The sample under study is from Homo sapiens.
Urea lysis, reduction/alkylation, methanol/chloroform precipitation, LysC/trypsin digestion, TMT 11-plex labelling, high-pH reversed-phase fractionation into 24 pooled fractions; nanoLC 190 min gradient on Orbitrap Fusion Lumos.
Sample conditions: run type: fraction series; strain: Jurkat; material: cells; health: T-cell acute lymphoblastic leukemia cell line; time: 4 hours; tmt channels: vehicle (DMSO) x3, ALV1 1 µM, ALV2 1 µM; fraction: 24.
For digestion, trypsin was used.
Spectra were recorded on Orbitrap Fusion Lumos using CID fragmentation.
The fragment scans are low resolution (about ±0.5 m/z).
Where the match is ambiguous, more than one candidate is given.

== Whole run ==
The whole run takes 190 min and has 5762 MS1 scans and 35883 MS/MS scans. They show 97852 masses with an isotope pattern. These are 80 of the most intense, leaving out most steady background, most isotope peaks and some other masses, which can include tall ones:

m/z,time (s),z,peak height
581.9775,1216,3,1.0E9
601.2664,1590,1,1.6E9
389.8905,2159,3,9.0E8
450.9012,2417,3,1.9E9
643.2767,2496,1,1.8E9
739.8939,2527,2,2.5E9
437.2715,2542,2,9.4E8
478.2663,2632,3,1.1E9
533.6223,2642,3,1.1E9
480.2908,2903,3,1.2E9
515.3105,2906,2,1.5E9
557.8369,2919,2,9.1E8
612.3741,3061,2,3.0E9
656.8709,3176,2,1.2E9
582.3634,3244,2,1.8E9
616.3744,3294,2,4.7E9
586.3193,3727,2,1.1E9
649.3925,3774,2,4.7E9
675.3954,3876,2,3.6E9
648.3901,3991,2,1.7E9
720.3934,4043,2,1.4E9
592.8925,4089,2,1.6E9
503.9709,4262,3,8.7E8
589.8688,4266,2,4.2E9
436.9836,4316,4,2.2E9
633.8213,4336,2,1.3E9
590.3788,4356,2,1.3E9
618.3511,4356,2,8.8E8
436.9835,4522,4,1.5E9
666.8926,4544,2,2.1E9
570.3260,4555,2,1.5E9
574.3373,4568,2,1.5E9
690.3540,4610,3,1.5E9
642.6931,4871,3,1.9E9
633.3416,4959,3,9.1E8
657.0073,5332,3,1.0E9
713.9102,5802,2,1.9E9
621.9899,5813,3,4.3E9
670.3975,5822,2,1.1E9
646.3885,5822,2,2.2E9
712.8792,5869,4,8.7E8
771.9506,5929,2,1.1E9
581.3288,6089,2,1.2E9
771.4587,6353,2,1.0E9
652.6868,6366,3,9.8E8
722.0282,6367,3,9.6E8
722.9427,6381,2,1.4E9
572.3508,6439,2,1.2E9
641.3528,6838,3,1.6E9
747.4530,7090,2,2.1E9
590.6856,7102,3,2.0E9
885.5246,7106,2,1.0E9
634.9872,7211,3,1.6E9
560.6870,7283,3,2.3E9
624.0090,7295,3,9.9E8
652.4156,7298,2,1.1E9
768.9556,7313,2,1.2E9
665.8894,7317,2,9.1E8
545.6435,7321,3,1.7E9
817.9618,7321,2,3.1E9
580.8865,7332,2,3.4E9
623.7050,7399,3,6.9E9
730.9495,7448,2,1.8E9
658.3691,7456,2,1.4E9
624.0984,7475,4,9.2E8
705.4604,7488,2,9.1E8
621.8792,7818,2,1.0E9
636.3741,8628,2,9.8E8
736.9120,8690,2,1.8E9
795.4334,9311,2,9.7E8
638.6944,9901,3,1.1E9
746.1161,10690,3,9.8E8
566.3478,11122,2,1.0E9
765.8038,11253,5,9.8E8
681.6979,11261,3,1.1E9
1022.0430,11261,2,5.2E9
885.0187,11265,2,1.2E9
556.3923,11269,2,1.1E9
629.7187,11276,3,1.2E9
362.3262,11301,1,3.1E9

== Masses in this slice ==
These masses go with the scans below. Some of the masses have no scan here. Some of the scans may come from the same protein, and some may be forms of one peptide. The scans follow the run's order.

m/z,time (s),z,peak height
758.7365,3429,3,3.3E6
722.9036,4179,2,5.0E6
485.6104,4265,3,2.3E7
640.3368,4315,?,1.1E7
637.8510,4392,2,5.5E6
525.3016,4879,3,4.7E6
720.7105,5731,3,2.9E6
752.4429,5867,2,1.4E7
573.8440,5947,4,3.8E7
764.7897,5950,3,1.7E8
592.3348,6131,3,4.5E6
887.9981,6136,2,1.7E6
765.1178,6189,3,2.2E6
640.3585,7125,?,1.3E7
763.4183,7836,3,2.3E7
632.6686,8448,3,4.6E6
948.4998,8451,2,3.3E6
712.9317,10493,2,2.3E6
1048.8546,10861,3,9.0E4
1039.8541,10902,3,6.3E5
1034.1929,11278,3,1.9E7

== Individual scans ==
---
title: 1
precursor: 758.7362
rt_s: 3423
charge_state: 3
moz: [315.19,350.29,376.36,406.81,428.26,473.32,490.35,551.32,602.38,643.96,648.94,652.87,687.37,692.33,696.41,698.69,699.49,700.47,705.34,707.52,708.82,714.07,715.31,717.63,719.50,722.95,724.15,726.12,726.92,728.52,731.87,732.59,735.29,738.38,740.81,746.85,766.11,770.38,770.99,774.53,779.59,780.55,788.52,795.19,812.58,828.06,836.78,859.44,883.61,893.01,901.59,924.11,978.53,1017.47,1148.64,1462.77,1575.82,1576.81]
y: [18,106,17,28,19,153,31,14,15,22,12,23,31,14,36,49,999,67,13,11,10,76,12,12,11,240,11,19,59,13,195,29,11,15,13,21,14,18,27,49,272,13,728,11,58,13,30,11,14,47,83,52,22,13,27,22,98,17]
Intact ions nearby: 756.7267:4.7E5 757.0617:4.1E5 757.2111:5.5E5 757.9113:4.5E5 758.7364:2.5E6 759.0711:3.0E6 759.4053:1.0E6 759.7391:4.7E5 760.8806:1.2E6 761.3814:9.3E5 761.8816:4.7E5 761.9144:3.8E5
Ion assignments: {"473.32": "y2+", "699.49": "y4+", "350.29": "y4++", "812.58": "y5+", "406.81": "y5++", "924.11": "y17++", "978.53": "b10+", "652.87": "b14++", "696.41": "b15++", "1462.77": "b16+", "731.87": "b16++", "1575.82": "b17+", "788.52": "b17++", "836.78": "b18++", "901.59": "b19++", "643.96": "b14-H2O++", "687.37": "b15-H2O++", "722.95": "b16-H2O++", "779.59": "b17-H2O++", "700.47": "y4+ isotope", "1576.81": "b17+ isotope"}
Leading candidate: NEALPSAHGTPASASALPEPK(+229.16)
P(correct): 0.99
From: Bromodomain-containing protein 1 (BRD1, O95696)

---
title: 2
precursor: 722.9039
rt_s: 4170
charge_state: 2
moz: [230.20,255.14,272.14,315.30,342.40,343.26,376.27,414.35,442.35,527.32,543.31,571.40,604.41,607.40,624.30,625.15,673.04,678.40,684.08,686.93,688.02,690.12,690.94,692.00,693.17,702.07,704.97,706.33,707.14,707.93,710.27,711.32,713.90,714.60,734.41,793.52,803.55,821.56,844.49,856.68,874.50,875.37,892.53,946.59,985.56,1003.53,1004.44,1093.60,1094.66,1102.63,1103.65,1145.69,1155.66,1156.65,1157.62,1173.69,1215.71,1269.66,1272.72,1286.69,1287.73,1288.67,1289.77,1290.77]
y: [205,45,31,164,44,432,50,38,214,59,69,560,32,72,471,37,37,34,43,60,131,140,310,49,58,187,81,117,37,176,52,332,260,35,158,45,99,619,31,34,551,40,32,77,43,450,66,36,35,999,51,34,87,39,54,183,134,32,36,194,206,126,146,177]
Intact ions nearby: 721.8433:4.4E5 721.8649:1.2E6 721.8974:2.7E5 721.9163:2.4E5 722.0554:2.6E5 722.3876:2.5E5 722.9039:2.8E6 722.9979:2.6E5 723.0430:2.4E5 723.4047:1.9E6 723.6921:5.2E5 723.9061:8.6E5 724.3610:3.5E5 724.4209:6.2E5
Ion assignments: {"272.14": "y2+", "527.32": "y5+", "624.30": "y6+", "711.32": "y7+", "874.50": "y8+", "1003.53": "y9+", "1102.63": "y10+", "442.35": "b2+", "571.40": "b3+", "734.41": "b4+", "821.56": "b5+", "1173.69": "b9+", "607.40": "y6-NH3+", "985.56": "y9-H2O+", "803.55": "b5-H2O+", "1155.66": "b9-H2O+", "315.30": "a1+", "414.35": "a2+", "706.33": "a4+", "793.52": "a5+", "1145.69": "a9+", "343.26": "y3+ or b1+", "713.90": "precursor-H2O++", "625.15": "y6+ isotope", "875.37": "y8+ isotope", "1004.44": "y9+ isotope", "1103.65": "y10+ isotope"}
Leading candidate: (+229.16)-IVEYSPPSAPR
P(correct): 0.99
From: Bromodomain-containing protein 1 (BRD1, O95696)

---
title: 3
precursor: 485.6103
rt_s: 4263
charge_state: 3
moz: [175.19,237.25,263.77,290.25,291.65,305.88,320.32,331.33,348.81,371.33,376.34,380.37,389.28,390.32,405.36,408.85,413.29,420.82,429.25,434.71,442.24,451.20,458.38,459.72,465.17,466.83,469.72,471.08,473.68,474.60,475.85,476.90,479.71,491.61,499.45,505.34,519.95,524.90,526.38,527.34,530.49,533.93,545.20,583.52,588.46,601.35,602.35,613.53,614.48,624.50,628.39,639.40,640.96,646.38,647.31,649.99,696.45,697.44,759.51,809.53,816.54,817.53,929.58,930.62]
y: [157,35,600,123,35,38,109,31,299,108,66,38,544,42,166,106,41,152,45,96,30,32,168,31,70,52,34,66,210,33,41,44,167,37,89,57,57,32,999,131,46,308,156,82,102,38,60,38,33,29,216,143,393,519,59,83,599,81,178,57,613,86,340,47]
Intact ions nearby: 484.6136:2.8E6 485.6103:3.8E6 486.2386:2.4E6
Ion assignments: {"175.19": "y1+", "290.25": "y2+", "389.28": "y3+", "526.38": "y4+", "263.77": "y4++", "639.40": "y5+", "320.32": "y5++", "696.45": "y6+", "348.81": "y6++", "809.53": "y7+", "405.36": "y7++", "499.45": "y9++", "458.38": "b2+", "646.38": "b4+", "759.51": "b5+", "380.37": "b5++", "816.54": "b6+", "408.85": "b6++", "929.58": "b7+", "533.93": "b8++", "583.52": "b9++", "640.96": "b10++", "628.39": "b4-H2O+", "524.90": "b8-H2O++", "371.33": "b5-H2O++ or y3-H2O+", "479.71": "precursor-H2O+++", "390.32": "y3+ isotope", "647.31": "b4+ isotope", "697.44": "y6+ isotope", "817.53": "b6+ isotope", "930.62": "b7+ isotope"}
Leading candidate: (+229.16)-LDSTLGIHVDR
P(correct): 0.99
From: Nucleic acid dioxygenase ALKBH1 (ALKBH1, Q13686)

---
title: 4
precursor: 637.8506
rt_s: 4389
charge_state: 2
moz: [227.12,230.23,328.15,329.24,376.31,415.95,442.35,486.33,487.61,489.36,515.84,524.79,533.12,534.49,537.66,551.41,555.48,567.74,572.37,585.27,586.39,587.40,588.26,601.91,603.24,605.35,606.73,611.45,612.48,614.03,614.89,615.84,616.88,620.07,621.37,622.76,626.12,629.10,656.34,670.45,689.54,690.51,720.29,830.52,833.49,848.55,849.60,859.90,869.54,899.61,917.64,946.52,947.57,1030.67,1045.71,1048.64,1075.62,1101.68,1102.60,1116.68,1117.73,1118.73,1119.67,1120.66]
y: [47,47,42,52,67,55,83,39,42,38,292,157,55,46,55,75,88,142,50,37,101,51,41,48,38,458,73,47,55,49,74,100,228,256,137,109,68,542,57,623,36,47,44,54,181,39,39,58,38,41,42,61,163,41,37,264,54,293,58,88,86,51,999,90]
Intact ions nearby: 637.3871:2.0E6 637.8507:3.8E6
Ion assignments: {"227.12": "y2+", "328.15": "y3+", "605.35": "y5+", "720.29": "y6+", "946.52": "y8+", "329.24": "b1+", "555.48": "b3+", "670.45": "b4+", "947.57": "b6+", "1048.64": "b7+", "1119.67": "b8+", "1030.67": "b7-H2O+", "1101.68": "b8-H2O+", "442.35": "b2+ or y4+", "833.49": "y7+ or b5+", "629.10": "precursor-H2O++", "1120.66": "b8+ isotope"}
Leading candidate: (+229.16)-VILDYNTAH
P(correct): 0.99
From: E3 ubiquitin/ISG15 ligase TRIM25 (TRIM25, Q14258)

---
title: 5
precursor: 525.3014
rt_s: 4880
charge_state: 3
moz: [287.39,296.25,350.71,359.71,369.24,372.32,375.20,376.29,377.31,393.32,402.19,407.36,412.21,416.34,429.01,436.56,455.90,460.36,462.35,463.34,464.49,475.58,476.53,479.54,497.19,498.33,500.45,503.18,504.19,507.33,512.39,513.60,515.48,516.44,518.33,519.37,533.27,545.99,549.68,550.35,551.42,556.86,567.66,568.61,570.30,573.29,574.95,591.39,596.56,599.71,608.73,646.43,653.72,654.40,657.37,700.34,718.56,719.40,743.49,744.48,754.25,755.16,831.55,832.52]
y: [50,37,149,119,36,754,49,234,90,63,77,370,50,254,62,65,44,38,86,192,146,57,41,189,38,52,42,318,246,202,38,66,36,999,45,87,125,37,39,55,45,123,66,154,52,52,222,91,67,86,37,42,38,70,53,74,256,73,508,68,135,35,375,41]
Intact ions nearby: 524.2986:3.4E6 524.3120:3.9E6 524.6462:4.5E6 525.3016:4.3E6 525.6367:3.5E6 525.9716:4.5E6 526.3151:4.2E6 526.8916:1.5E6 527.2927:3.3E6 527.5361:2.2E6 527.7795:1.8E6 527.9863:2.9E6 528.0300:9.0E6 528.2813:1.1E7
Ion assignments: {"375.20": "y3+", "462.35": "y4+", "533.27": "y5+", "646.43": "y6+", "743.49": "y7+", "372.32": "y7++", "479.54": "y9++", "718.56": "b4+", "359.71": "b4++", "831.55": "b5+", "416.34": "b5++", "556.86": "b8++", "591.39": "b9-H2O++", "519.37": "precursor-H2O+++", "719.40": "b4+ isotope", "744.48": "y7+ isotope", "832.52": "b5+ isotope"}
Leading candidate: (+229.16)-HSYTLPIASSIR
P(correct): 0.99
From: Tuberin (TSC2, P49815)

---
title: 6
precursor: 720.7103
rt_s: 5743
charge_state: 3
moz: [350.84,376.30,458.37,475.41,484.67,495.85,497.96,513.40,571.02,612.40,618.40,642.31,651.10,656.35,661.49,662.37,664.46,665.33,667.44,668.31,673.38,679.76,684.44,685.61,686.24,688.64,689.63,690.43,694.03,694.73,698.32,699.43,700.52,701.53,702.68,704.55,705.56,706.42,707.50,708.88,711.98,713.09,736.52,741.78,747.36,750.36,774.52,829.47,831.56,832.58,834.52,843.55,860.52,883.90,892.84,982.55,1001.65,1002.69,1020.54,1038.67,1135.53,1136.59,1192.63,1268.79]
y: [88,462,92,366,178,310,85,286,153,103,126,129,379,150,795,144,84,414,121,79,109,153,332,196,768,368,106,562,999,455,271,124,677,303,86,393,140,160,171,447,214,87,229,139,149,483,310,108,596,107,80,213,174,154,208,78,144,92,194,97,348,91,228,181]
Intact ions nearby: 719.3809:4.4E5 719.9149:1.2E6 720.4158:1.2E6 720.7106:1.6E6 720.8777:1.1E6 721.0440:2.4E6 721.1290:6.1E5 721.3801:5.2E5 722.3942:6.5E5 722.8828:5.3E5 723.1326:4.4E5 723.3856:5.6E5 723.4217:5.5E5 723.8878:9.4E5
Ion assignments: {"376.30": "y1+", "475.41": "y2+", "661.49": "y3+", "774.52": "y4+", "831.56": "y5+", "513.40": "y7++", "571.02": "y8++", "651.10": "y9++", "707.50": "y10++", "618.40": "b4+", "747.36": "b5+", "860.52": "b6+", "1020.54": "b7+", "1135.53": "b8+", "1192.63": "b9+", "665.33": "b10++", "694.03": "b11++", "750.36": "b12++", "843.55": "b13++", "892.84": "b14++", "458.37": "y2-NH3+", "656.35": "b10-H2O++", "834.52": "b13-H2O++", "883.90": "b14-H2O++", "662.37": "y3+ isotope", "832.58": "y5+ isotope", "1136.59": "b8+ isotope"}
Leading candidate: (+229.16)-TTGEELC(+57.02)N(+0.98)GHGLWVK(+229.16)
P(correct): 0.99
From: E3 ubiquitin-protein ligase HECTD3 (HECTD3, Q5T447)

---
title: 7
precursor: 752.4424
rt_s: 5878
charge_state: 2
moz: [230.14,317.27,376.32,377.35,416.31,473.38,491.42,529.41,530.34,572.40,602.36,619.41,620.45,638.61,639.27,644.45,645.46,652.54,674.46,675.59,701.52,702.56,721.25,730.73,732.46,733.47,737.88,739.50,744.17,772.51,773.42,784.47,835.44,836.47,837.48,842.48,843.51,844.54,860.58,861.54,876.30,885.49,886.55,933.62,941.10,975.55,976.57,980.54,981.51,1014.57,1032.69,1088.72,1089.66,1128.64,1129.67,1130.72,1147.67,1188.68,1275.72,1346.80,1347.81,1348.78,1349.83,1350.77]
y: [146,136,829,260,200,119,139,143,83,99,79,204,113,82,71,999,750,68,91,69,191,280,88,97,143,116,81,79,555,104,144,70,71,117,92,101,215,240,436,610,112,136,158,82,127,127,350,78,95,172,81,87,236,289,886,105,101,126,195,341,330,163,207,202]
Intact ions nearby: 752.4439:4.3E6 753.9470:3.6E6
Ion assignments: {"376.32": "y1+", "491.42": "y2+", "619.41": "y3+", "732.46": "y4+", "860.58": "y5+", "975.55": "y6+", "1088.72": "y7+", "317.27": "b1+", "416.31": "b2+", "529.41": "b3+", "644.45": "b4+", "772.51": "b5+", "885.49": "b6+", "1128.64": "b8+", "473.38": "y2-H2O+", "602.36": "y3-NH3+", "843.51": "y5-NH3+", "377.35": "y1+ isotope"}
Leading candidate: (+229.16)-SVLDQLQDK(+229.16)
P(correct): 0.99
From: Bromodomain-containing protein 1 (BRD1, O95696)

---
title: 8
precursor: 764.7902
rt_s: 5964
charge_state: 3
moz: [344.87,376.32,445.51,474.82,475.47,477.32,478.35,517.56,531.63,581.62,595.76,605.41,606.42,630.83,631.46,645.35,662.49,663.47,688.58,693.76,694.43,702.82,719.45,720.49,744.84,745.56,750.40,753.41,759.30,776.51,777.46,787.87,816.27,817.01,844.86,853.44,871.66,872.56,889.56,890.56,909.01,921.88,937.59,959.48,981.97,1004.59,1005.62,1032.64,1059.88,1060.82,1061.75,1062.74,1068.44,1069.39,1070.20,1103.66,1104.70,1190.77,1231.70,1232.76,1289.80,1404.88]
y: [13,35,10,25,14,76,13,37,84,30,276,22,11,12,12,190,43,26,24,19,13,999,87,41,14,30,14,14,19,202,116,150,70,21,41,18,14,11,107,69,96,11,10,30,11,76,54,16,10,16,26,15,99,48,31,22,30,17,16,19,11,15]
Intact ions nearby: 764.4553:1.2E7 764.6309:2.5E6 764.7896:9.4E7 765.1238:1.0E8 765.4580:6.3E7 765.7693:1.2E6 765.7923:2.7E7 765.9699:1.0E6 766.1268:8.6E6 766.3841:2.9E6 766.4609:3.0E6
Ion assignments: {"376.32": "y1+", "477.32": "y2+", "605.41": "y3+", "662.49": "y4+", "719.45": "y5+", "776.51": "y6+", "889.56": "y7+", "1004.59": "y8+", "1103.66": "y9+", "1231.70": "y10+", "688.58": "b2+", "474.82": "b4++", "1061.75": "b5+", "531.63": "b5++", "595.76": "b6++", "702.82": "b8++", "787.87": "b10++", "816.27": "b11++", "909.01": "b13++", "745.56": "y12-H2O++", "645.35": "b7++ or y4-NH3+", "478.35": "y2+ isotope", "606.42": "y3+ isotope", "720.49": "y5+ isotope", "777.46": "y6+ isotope", "890.56": "y7+ isotope", "1005.62": "y8+ isotope", "1062.74": "b5+ isotope"}
Leading candidate: (+229.16)-TK(+229.16)PYIQVDIGGGQTK(+229.16)
P(correct): 0.99
From: Endoplasmic reticulum chaperone BiP (HSPA5, P11021)

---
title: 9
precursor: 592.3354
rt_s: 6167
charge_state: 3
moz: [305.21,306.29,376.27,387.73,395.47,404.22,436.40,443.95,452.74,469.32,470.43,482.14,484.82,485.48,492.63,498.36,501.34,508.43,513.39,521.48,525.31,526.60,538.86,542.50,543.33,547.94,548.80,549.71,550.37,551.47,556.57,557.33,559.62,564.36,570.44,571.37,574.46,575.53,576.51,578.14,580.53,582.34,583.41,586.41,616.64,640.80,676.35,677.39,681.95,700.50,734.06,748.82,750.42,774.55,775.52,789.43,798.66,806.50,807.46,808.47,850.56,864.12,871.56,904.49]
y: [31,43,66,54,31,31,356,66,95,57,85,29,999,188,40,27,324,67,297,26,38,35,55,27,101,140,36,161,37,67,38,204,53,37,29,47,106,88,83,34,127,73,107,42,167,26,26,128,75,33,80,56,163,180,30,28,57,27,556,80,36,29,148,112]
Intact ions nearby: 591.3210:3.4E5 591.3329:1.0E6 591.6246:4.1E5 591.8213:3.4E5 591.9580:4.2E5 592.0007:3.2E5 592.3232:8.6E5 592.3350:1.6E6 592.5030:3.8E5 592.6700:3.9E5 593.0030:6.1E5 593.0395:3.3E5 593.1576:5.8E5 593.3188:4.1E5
Ion assignments: {"376.27": "y1+", "580.53": "y3+", "677.39": "y4+", "774.55": "y5+", "871.56": "y6+", "436.40": "y6++", "484.82": "y7++", "513.39": "y8++", "750.42": "b5+", "807.46": "b6+", "404.22": "b6++", "904.49": "b7+", "452.74": "b7++", "501.34": "b8++", "549.71": "b9++", "583.41": "y10-H2O++", "789.43": "b6-H2O+", "564.36": "a3+", "775.52": "y5+ isotope", "808.47": "b6+ isotope"}
Leading candidate: (+229.16)-FTNSAGPPPPGFK(+229.16)
P(correct): 0.99
From: Store-operated calcium entry-associated regulatory factor (SARAF, Q96BY9)

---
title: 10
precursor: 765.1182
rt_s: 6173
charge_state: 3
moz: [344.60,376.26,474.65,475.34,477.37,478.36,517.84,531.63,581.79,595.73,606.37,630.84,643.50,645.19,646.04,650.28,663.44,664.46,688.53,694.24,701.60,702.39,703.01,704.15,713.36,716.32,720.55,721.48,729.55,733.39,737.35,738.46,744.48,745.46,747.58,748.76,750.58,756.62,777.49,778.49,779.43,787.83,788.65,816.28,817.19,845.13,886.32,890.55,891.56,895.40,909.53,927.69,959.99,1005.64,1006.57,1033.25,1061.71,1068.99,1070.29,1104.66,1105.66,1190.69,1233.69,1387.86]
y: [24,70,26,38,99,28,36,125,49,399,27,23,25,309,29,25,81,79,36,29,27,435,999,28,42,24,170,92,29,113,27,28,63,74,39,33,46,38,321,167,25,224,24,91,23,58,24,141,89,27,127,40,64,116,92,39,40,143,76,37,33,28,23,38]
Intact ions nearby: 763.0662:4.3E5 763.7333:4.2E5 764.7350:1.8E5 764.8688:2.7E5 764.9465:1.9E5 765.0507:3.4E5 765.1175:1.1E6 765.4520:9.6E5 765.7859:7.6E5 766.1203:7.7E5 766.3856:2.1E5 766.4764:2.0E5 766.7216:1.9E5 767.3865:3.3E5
Against scan 8, this peptide measures about 0.98 Da heavier. Shared peaks include scan 8's b5+, b5++, b6++, b8++, b10++, b11++, y1+ and y2+.
Ion assignments: {"376.26": "y1+", "477.37": "y2+", "606.37": "y3+", "663.44": "y4+", "720.55": "y5+", "777.49": "y6+", "890.55": "y7+", "1005.64": "y8+", "1104.66": "y9+", "688.53": "b2+", "1061.71": "b5+", "531.63": "b5++", "595.73": "b6++", "645.19": "b7++", "702.39": "b8++", "787.83": "b10++", "816.28": "b11++", "478.36": "y2+ isotope", "721.48": "y5+ isotope", "778.49": "y6+ isotope", "891.56": "y7+ isotope", "1006.57": "y8+ isotope"}
Leading candidate: (+229.16)-TK(+229.16)PYIQVDIGGGQ(+0.98)TK(+229.16)
P(correct): 0.95
From: Endoplasmic reticulum chaperone BiP (HSPA5, P11021)

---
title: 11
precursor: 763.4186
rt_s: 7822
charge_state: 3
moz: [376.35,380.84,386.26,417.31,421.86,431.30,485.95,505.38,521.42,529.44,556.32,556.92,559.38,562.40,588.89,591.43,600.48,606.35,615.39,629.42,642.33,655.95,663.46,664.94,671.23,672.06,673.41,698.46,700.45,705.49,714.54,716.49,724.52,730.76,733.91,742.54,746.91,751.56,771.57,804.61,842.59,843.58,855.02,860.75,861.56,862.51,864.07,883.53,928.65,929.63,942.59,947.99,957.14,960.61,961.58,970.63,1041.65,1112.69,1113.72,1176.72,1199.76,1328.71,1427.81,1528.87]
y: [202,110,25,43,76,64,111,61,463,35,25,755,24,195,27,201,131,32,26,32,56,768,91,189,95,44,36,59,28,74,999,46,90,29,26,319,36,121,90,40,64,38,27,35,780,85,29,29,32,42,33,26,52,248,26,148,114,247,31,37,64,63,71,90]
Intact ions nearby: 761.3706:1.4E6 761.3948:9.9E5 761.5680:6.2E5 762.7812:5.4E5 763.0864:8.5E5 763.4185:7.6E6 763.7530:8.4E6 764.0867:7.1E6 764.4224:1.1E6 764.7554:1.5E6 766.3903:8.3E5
Ion assignments: {"376.35": "y1+", "505.38": "y2+", "562.40": "y3+", "663.46": "y4+", "380.84": "y5++", "861.56": "y6+", "431.30": "y6++", "960.61": "y7+", "1176.72": "y9+", "588.89": "y9++", "529.44": "b3+", "642.33": "b4+", "771.57": "b5+", "842.59": "b6+", "970.63": "b7+", "485.95": "b7++", "1041.65": "b8+", "521.42": "b8++", "1112.69": "b9+", "556.92": "b9++", "1199.76": "b10+", "600.48": "b10++", "1328.71": "b11+", "664.94": "b11++", "1427.81": "b12+", "714.54": "b12++", "1528.87": "b13+", "864.07": "b15++", "957.14": "b17++", "742.54": "y5-H2O+", "615.39": "y10-H2O++", "591.43": "b10-H2O++", "655.95": "b11-H2O++", "705.49": "b12-H2O++", "804.61": "b14-H2O++", "855.02": "b15-H2O++", "883.53": "b16-H2O++", "862.51": "y6+ isotope", "961.58": "y7+ isotope", "1113.72": "b9+ isotope"}
Leading candidate: (+229.16)-VAELEAQAASEVTPTGEK(+229.16)
P(correct): 0.99
From: Homer protein homolog 3 (HOMER3, Q9NSC5)

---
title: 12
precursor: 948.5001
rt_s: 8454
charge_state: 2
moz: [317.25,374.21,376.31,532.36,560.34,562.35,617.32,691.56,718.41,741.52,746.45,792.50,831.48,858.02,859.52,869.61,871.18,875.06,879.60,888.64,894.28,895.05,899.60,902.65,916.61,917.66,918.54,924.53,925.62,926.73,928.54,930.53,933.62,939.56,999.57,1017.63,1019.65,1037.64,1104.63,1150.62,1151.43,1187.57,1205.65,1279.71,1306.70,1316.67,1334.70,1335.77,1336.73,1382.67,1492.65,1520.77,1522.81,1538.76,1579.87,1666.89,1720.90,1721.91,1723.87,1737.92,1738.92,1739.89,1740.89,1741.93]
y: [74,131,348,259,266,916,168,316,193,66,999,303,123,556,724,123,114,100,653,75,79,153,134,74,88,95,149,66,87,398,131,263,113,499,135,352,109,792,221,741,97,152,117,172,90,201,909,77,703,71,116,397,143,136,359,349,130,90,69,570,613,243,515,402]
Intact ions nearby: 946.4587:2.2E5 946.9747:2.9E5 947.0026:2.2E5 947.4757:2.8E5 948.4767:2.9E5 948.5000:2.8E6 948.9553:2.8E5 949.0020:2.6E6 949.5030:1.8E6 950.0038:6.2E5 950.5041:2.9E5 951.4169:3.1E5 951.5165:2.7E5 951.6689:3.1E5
Ion assignments: {"376.31": "y1+", "562.35": "y2+", "691.56": "y3+", "792.50": "y4+", "879.60": "y5+", "1037.64": "y7+", "1150.62": "y8+", "1279.71": "y9+", "1336.73": "y10+", "1522.81": "y11+", "1579.87": "y12+", "317.25": "b1+", "374.21": "b2+", "560.34": "b3+", "617.32": "b4+", "746.45": "b5+", "859.52": "b6+", "1017.63": "b8+", "1104.63": "b9+", "1205.65": "b10+", "1334.70": "b11+", "1520.77": "b12+", "933.62": "y6-NH3+", "1019.65": "y7-H2O+", "928.54": "b7-H2O+", "999.57": "b8-H2O+", "1187.57": "b10-H2O+", "1316.67": "b11-H2O+", "532.36": "a3+", "718.41": "a5+", "831.48": "a6+", "918.54": "a7+", "1306.70": "a11+", "939.56": "precursor-H2O++", "1151.43": "y8+ isotope", "1335.77": "b11+ isotope"}
Leading candidate: (+229.16)-SGWGELSASTEWK(+229.16)
P(correct): 0.99
From: Trinucleotide repeat-containing gene 6B protein (TNRC6B, Q9UPQ9)

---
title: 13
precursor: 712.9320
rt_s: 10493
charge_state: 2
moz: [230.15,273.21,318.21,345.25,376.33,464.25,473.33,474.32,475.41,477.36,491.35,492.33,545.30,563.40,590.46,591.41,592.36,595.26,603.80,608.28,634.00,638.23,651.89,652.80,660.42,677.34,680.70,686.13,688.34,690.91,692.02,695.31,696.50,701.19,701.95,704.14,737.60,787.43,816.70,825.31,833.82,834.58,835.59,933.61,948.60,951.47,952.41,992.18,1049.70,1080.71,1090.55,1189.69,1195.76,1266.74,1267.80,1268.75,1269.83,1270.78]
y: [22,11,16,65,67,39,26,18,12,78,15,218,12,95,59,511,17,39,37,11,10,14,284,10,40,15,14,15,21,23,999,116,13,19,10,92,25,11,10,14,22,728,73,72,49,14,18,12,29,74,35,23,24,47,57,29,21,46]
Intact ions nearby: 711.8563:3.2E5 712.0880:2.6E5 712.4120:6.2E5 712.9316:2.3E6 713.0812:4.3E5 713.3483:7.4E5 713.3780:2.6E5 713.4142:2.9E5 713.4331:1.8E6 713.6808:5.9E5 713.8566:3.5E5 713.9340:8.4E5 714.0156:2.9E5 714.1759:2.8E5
Ion assignments: {"376.33": "y1+", "477.36": "y2+", "590.46": "y3+", "737.60": "y4+", "834.58": "y5+", "933.61": "y6+", "1080.71": "y7+", "345.25": "b1+", "492.33": "b2+", "591.41": "b3+", "688.34": "b4+", "948.60": "b6+", "1049.70": "b7+", "464.25": "a2+", "563.40": "a3+", "660.42": "a4+", "704.14": "precursor-H2O++", "592.36": "b3+ isotope"}
Leading candidate: (+229.16)-DFVPFITK(+229.16)
P(correct): 0.99
From: Tuberin (TSC2, P49815)

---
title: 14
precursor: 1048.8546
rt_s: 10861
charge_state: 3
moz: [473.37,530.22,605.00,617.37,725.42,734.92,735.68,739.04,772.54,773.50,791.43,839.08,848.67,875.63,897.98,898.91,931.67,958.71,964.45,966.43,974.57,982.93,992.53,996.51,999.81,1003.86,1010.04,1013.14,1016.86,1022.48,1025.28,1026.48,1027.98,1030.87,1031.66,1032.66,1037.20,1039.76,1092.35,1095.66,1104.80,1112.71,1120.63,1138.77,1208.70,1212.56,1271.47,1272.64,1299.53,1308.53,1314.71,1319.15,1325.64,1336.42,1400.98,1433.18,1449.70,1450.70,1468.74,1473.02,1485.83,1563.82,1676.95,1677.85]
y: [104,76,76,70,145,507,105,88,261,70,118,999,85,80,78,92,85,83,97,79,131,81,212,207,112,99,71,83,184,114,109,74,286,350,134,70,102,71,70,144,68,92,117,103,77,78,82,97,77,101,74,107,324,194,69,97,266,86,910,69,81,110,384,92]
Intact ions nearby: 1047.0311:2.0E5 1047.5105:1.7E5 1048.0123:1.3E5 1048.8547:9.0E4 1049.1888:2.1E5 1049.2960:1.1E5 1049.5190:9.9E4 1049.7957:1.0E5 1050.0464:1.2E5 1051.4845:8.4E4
Ion assignments: {"473.37": "y2+", "617.37": "y4+", "966.43": "y7+", "1095.66": "y8+", "1208.70": "y9+", "605.00": "y9++", "1468.74": "y11+", "734.92": "y11++", "791.43": "y12++", "848.67": "y13++", "1013.14": "y16++", "992.53": "b7+", "1120.63": "b8+", "1449.70": "b11+", "725.42": "b11++", "1563.82": "b12+", "1676.95": "b13+", "839.08": "b13++", "974.57": "b7-H2O+", "1450.70": "b11+ isotope", "1677.85": "b13+ isotope"}
Leading candidate: (+229.16)-C(+57.02)ELSSSVQTDINLPYLT(+27.99)M(+15.99)DSSGPK(+229.16)
P(correct): 0.75
Next best: (+229.16)-C(+57.02)ELSSSVQTDINLPYLTM(+15.99)DS(+27.99)SGPK(+229.16), 0.15; something unlisted, 0.10
Same sequence; the site is what is uncertain.
From: Stress-70 protein, mitochondrial (HSPA9, P38646)

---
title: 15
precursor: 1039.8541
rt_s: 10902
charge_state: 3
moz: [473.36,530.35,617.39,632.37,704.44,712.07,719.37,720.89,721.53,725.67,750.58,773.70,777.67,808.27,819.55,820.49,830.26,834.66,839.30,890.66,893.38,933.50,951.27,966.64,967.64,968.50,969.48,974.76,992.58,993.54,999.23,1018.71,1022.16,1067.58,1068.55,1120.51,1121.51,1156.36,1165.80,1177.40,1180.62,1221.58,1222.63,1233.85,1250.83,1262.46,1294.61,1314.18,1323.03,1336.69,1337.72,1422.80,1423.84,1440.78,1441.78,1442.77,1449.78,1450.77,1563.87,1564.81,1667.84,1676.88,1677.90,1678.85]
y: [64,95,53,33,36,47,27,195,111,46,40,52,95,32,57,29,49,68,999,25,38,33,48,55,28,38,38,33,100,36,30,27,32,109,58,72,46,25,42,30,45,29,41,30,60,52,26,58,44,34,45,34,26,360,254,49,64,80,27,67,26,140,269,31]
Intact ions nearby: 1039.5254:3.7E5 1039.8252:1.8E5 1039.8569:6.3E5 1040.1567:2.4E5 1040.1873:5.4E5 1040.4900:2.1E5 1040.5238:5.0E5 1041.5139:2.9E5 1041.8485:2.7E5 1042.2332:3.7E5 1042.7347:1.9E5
Ion assignments: {"473.36": "y2+", "530.35": "y3+", "617.39": "y4+", "704.44": "y5+", "819.55": "y6+", "966.64": "y7+", "1067.58": "y8+", "1180.62": "y9+", "1440.78": "y11+", "720.89": "y11++", "777.67": "y12++", "1667.84": "y13+", "834.66": "y13++", "999.23": "y16++", "632.37": "b3+", "719.37": "b4+", "992.58": "b7+", "1222.63": "b9+", "1337.72": "b10+", "1450.77": "b11+", "1564.81": "b12+", "1677.90": "b13+", "839.30": "b13++", "1314.18": "b22-H2O++", "820.49": "y6+ isotope", "967.64": "y7+ isotope", "993.54": "b7+ isotope", "1068.55": "y8+ isotope", "1441.78": "y11+ isotope", "1678.85": "b13+ isotope"}
Leading candidate: (+229.16)-C(+57.02)ELSSSVQ(+0.98)TDINLPYLTM(+15.99)DSSGPK(+229.16)
P(correct): 0.75
Next best: (+229.16)-C(+57.02)ELSSSVQTDIN(+0.98)LPYLTM(+15.99)DSSGPK(+229.16), 0.10; (+229.16)-C(+57.02)ELSSSVQTDINLPYLTM(+15.99)DSSGPK(+229.16) selected as M+1, 0.05
From: Stress-70 protein, mitochondrial (HSPA9, P38646)

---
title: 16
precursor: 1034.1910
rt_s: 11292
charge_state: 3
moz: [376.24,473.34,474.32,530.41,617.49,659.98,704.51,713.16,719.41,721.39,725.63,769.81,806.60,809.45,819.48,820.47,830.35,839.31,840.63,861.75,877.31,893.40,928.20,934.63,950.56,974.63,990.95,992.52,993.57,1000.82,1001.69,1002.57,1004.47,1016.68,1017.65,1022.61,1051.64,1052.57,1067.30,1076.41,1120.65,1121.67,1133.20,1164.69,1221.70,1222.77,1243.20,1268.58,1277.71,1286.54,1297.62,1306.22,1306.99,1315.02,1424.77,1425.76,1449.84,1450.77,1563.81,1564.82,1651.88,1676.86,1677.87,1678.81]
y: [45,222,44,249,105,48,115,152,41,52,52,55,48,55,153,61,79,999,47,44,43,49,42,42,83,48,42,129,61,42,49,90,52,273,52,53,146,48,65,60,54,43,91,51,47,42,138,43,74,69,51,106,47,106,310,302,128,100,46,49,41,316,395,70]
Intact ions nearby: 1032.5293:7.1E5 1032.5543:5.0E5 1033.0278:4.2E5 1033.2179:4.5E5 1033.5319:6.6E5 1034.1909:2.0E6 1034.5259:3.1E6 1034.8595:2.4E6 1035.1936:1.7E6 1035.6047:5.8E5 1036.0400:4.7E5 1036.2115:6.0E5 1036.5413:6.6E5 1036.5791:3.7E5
Ion assignments: {"376.24": "y1+", "473.34": "y2+", "530.41": "y3+", "617.49": "y4+", "704.51": "y5+", "819.48": "y6+", "950.56": "y7+", "1051.64": "y8+", "1164.69": "y9+", "1424.77": "y11+", "713.16": "y11++", "1651.88": "y13+", "719.41": "b4+", "893.40": "b6+", "992.52": "b7+", "1120.65": "b8+", "1221.70": "b9+", "1449.84": "b11+", "1563.81": "b12+", "1676.86": "b13+", "839.31": "b13++", "1315.02": "b22++", "974.63": "b7-H2O+", "1016.68": "b16-H2O++", "474.32": "y2+ isotope", "820.47": "y6+ isotope", "993.57": "b7+ isotope", "1052.57": "y8+ isotope", "1121.67": "b8+ isotope", "1222.77": "b9+ isotope", "1425.76": "y11+ isotope", "1450.77": "b11+ isotope", "1564.82": "b12+ isotope", "1677.87": "b13+ isotope"}
Leading candidate: (+229.16)-C(+57.02)ELSSSVQTDINLPYLTMDSSGPK(+229.16)
P(correct): 0.99
From: Stress-70 protein, mitochondrial (HSPA9, P38646)

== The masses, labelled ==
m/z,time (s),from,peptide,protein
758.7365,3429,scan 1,NEALPSAHGTPASASALPEPK(+229.16),BRD1
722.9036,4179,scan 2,(+229.16)-IVEYSPPSAPR,BRD1
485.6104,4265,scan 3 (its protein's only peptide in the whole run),(+229.16)-LDSTLGIHVDR,ALKBH1 (rests on one peptide)
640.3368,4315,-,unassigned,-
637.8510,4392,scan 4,(+229.16)-VILDYNTAH,TRIM25
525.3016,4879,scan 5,(+229.16)-HSYTLPIASSIR,TSC2
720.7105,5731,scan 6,(+229.16)-TTGEELC(+57.02)N(+0.98)GHGLWVK(+229.16),HECTD3
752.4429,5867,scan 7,(+229.16)-SVLDQLQDK(+229.16),BRD1
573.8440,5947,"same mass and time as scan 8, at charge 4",(+229.16)-TK(+229.16)PYIQVDIGGGQTK(+229.16),HSPA5
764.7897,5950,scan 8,(+229.16)-TK(+229.16)PYIQVDIGGGQTK(+229.16),HSPA5
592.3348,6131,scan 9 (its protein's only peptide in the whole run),(+229.16)-FTNSAGPPPPGFK(+229.16),SARAF (rests on one peptide)
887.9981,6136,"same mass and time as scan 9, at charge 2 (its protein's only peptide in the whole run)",(+229.16)-FTNSAGPPPPGFK(+229.16),SARAF (rests on one peptide)
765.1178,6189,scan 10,(+229.16)-TK(+229.16)PYIQVDIGGGQ(+0.98)TK(+229.16),HSPA5
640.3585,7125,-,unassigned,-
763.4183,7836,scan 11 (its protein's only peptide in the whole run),(+229.16)-VAELEAQAASEVTPTGEK(+229.16),HOMER3 (rests on one peptide)
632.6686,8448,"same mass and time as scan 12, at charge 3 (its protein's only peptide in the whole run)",(+229.16)-SGWGELSASTEWK(+229.16),TNRC6B (rests on one peptide)
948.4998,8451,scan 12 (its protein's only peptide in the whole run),(+229.16)-SGWGELSASTEWK(+229.16),TNRC6B (rests on one peptide)
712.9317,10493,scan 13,(+229.16)-DFVPFITK(+229.16),TSC2
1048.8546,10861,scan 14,(+229.16)-C(+57.02)ELSSSVQTDINLPYLT(+27.99)M(+15.99)DSSGPK(+229.16) (site uncertain),HSPA9
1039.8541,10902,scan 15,(+229.16)-C(+57.02)ELSSSVQ(+0.98)TDINLPYLTM(+15.99)DSSGPK(+229.16) (modification uncertain),HSPA9
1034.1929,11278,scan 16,(+229.16)-C(+57.02)ELSSSVQTDINLPYLTMDSSGPK(+229.16),HSPA9

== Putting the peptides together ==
- Scans 1, 2 and 7: 3 peptides of Bromodomain-containing protein 1 (BRD1, O95696). These scans cover residues 101-121, 124-134 and 573-581 of its 1058 residues.
- Scans 5 and 13: 2 peptides of Tuberin (TSC2, P49815). These scans cover residues 600-611 and 907-914 of its 1807 residues.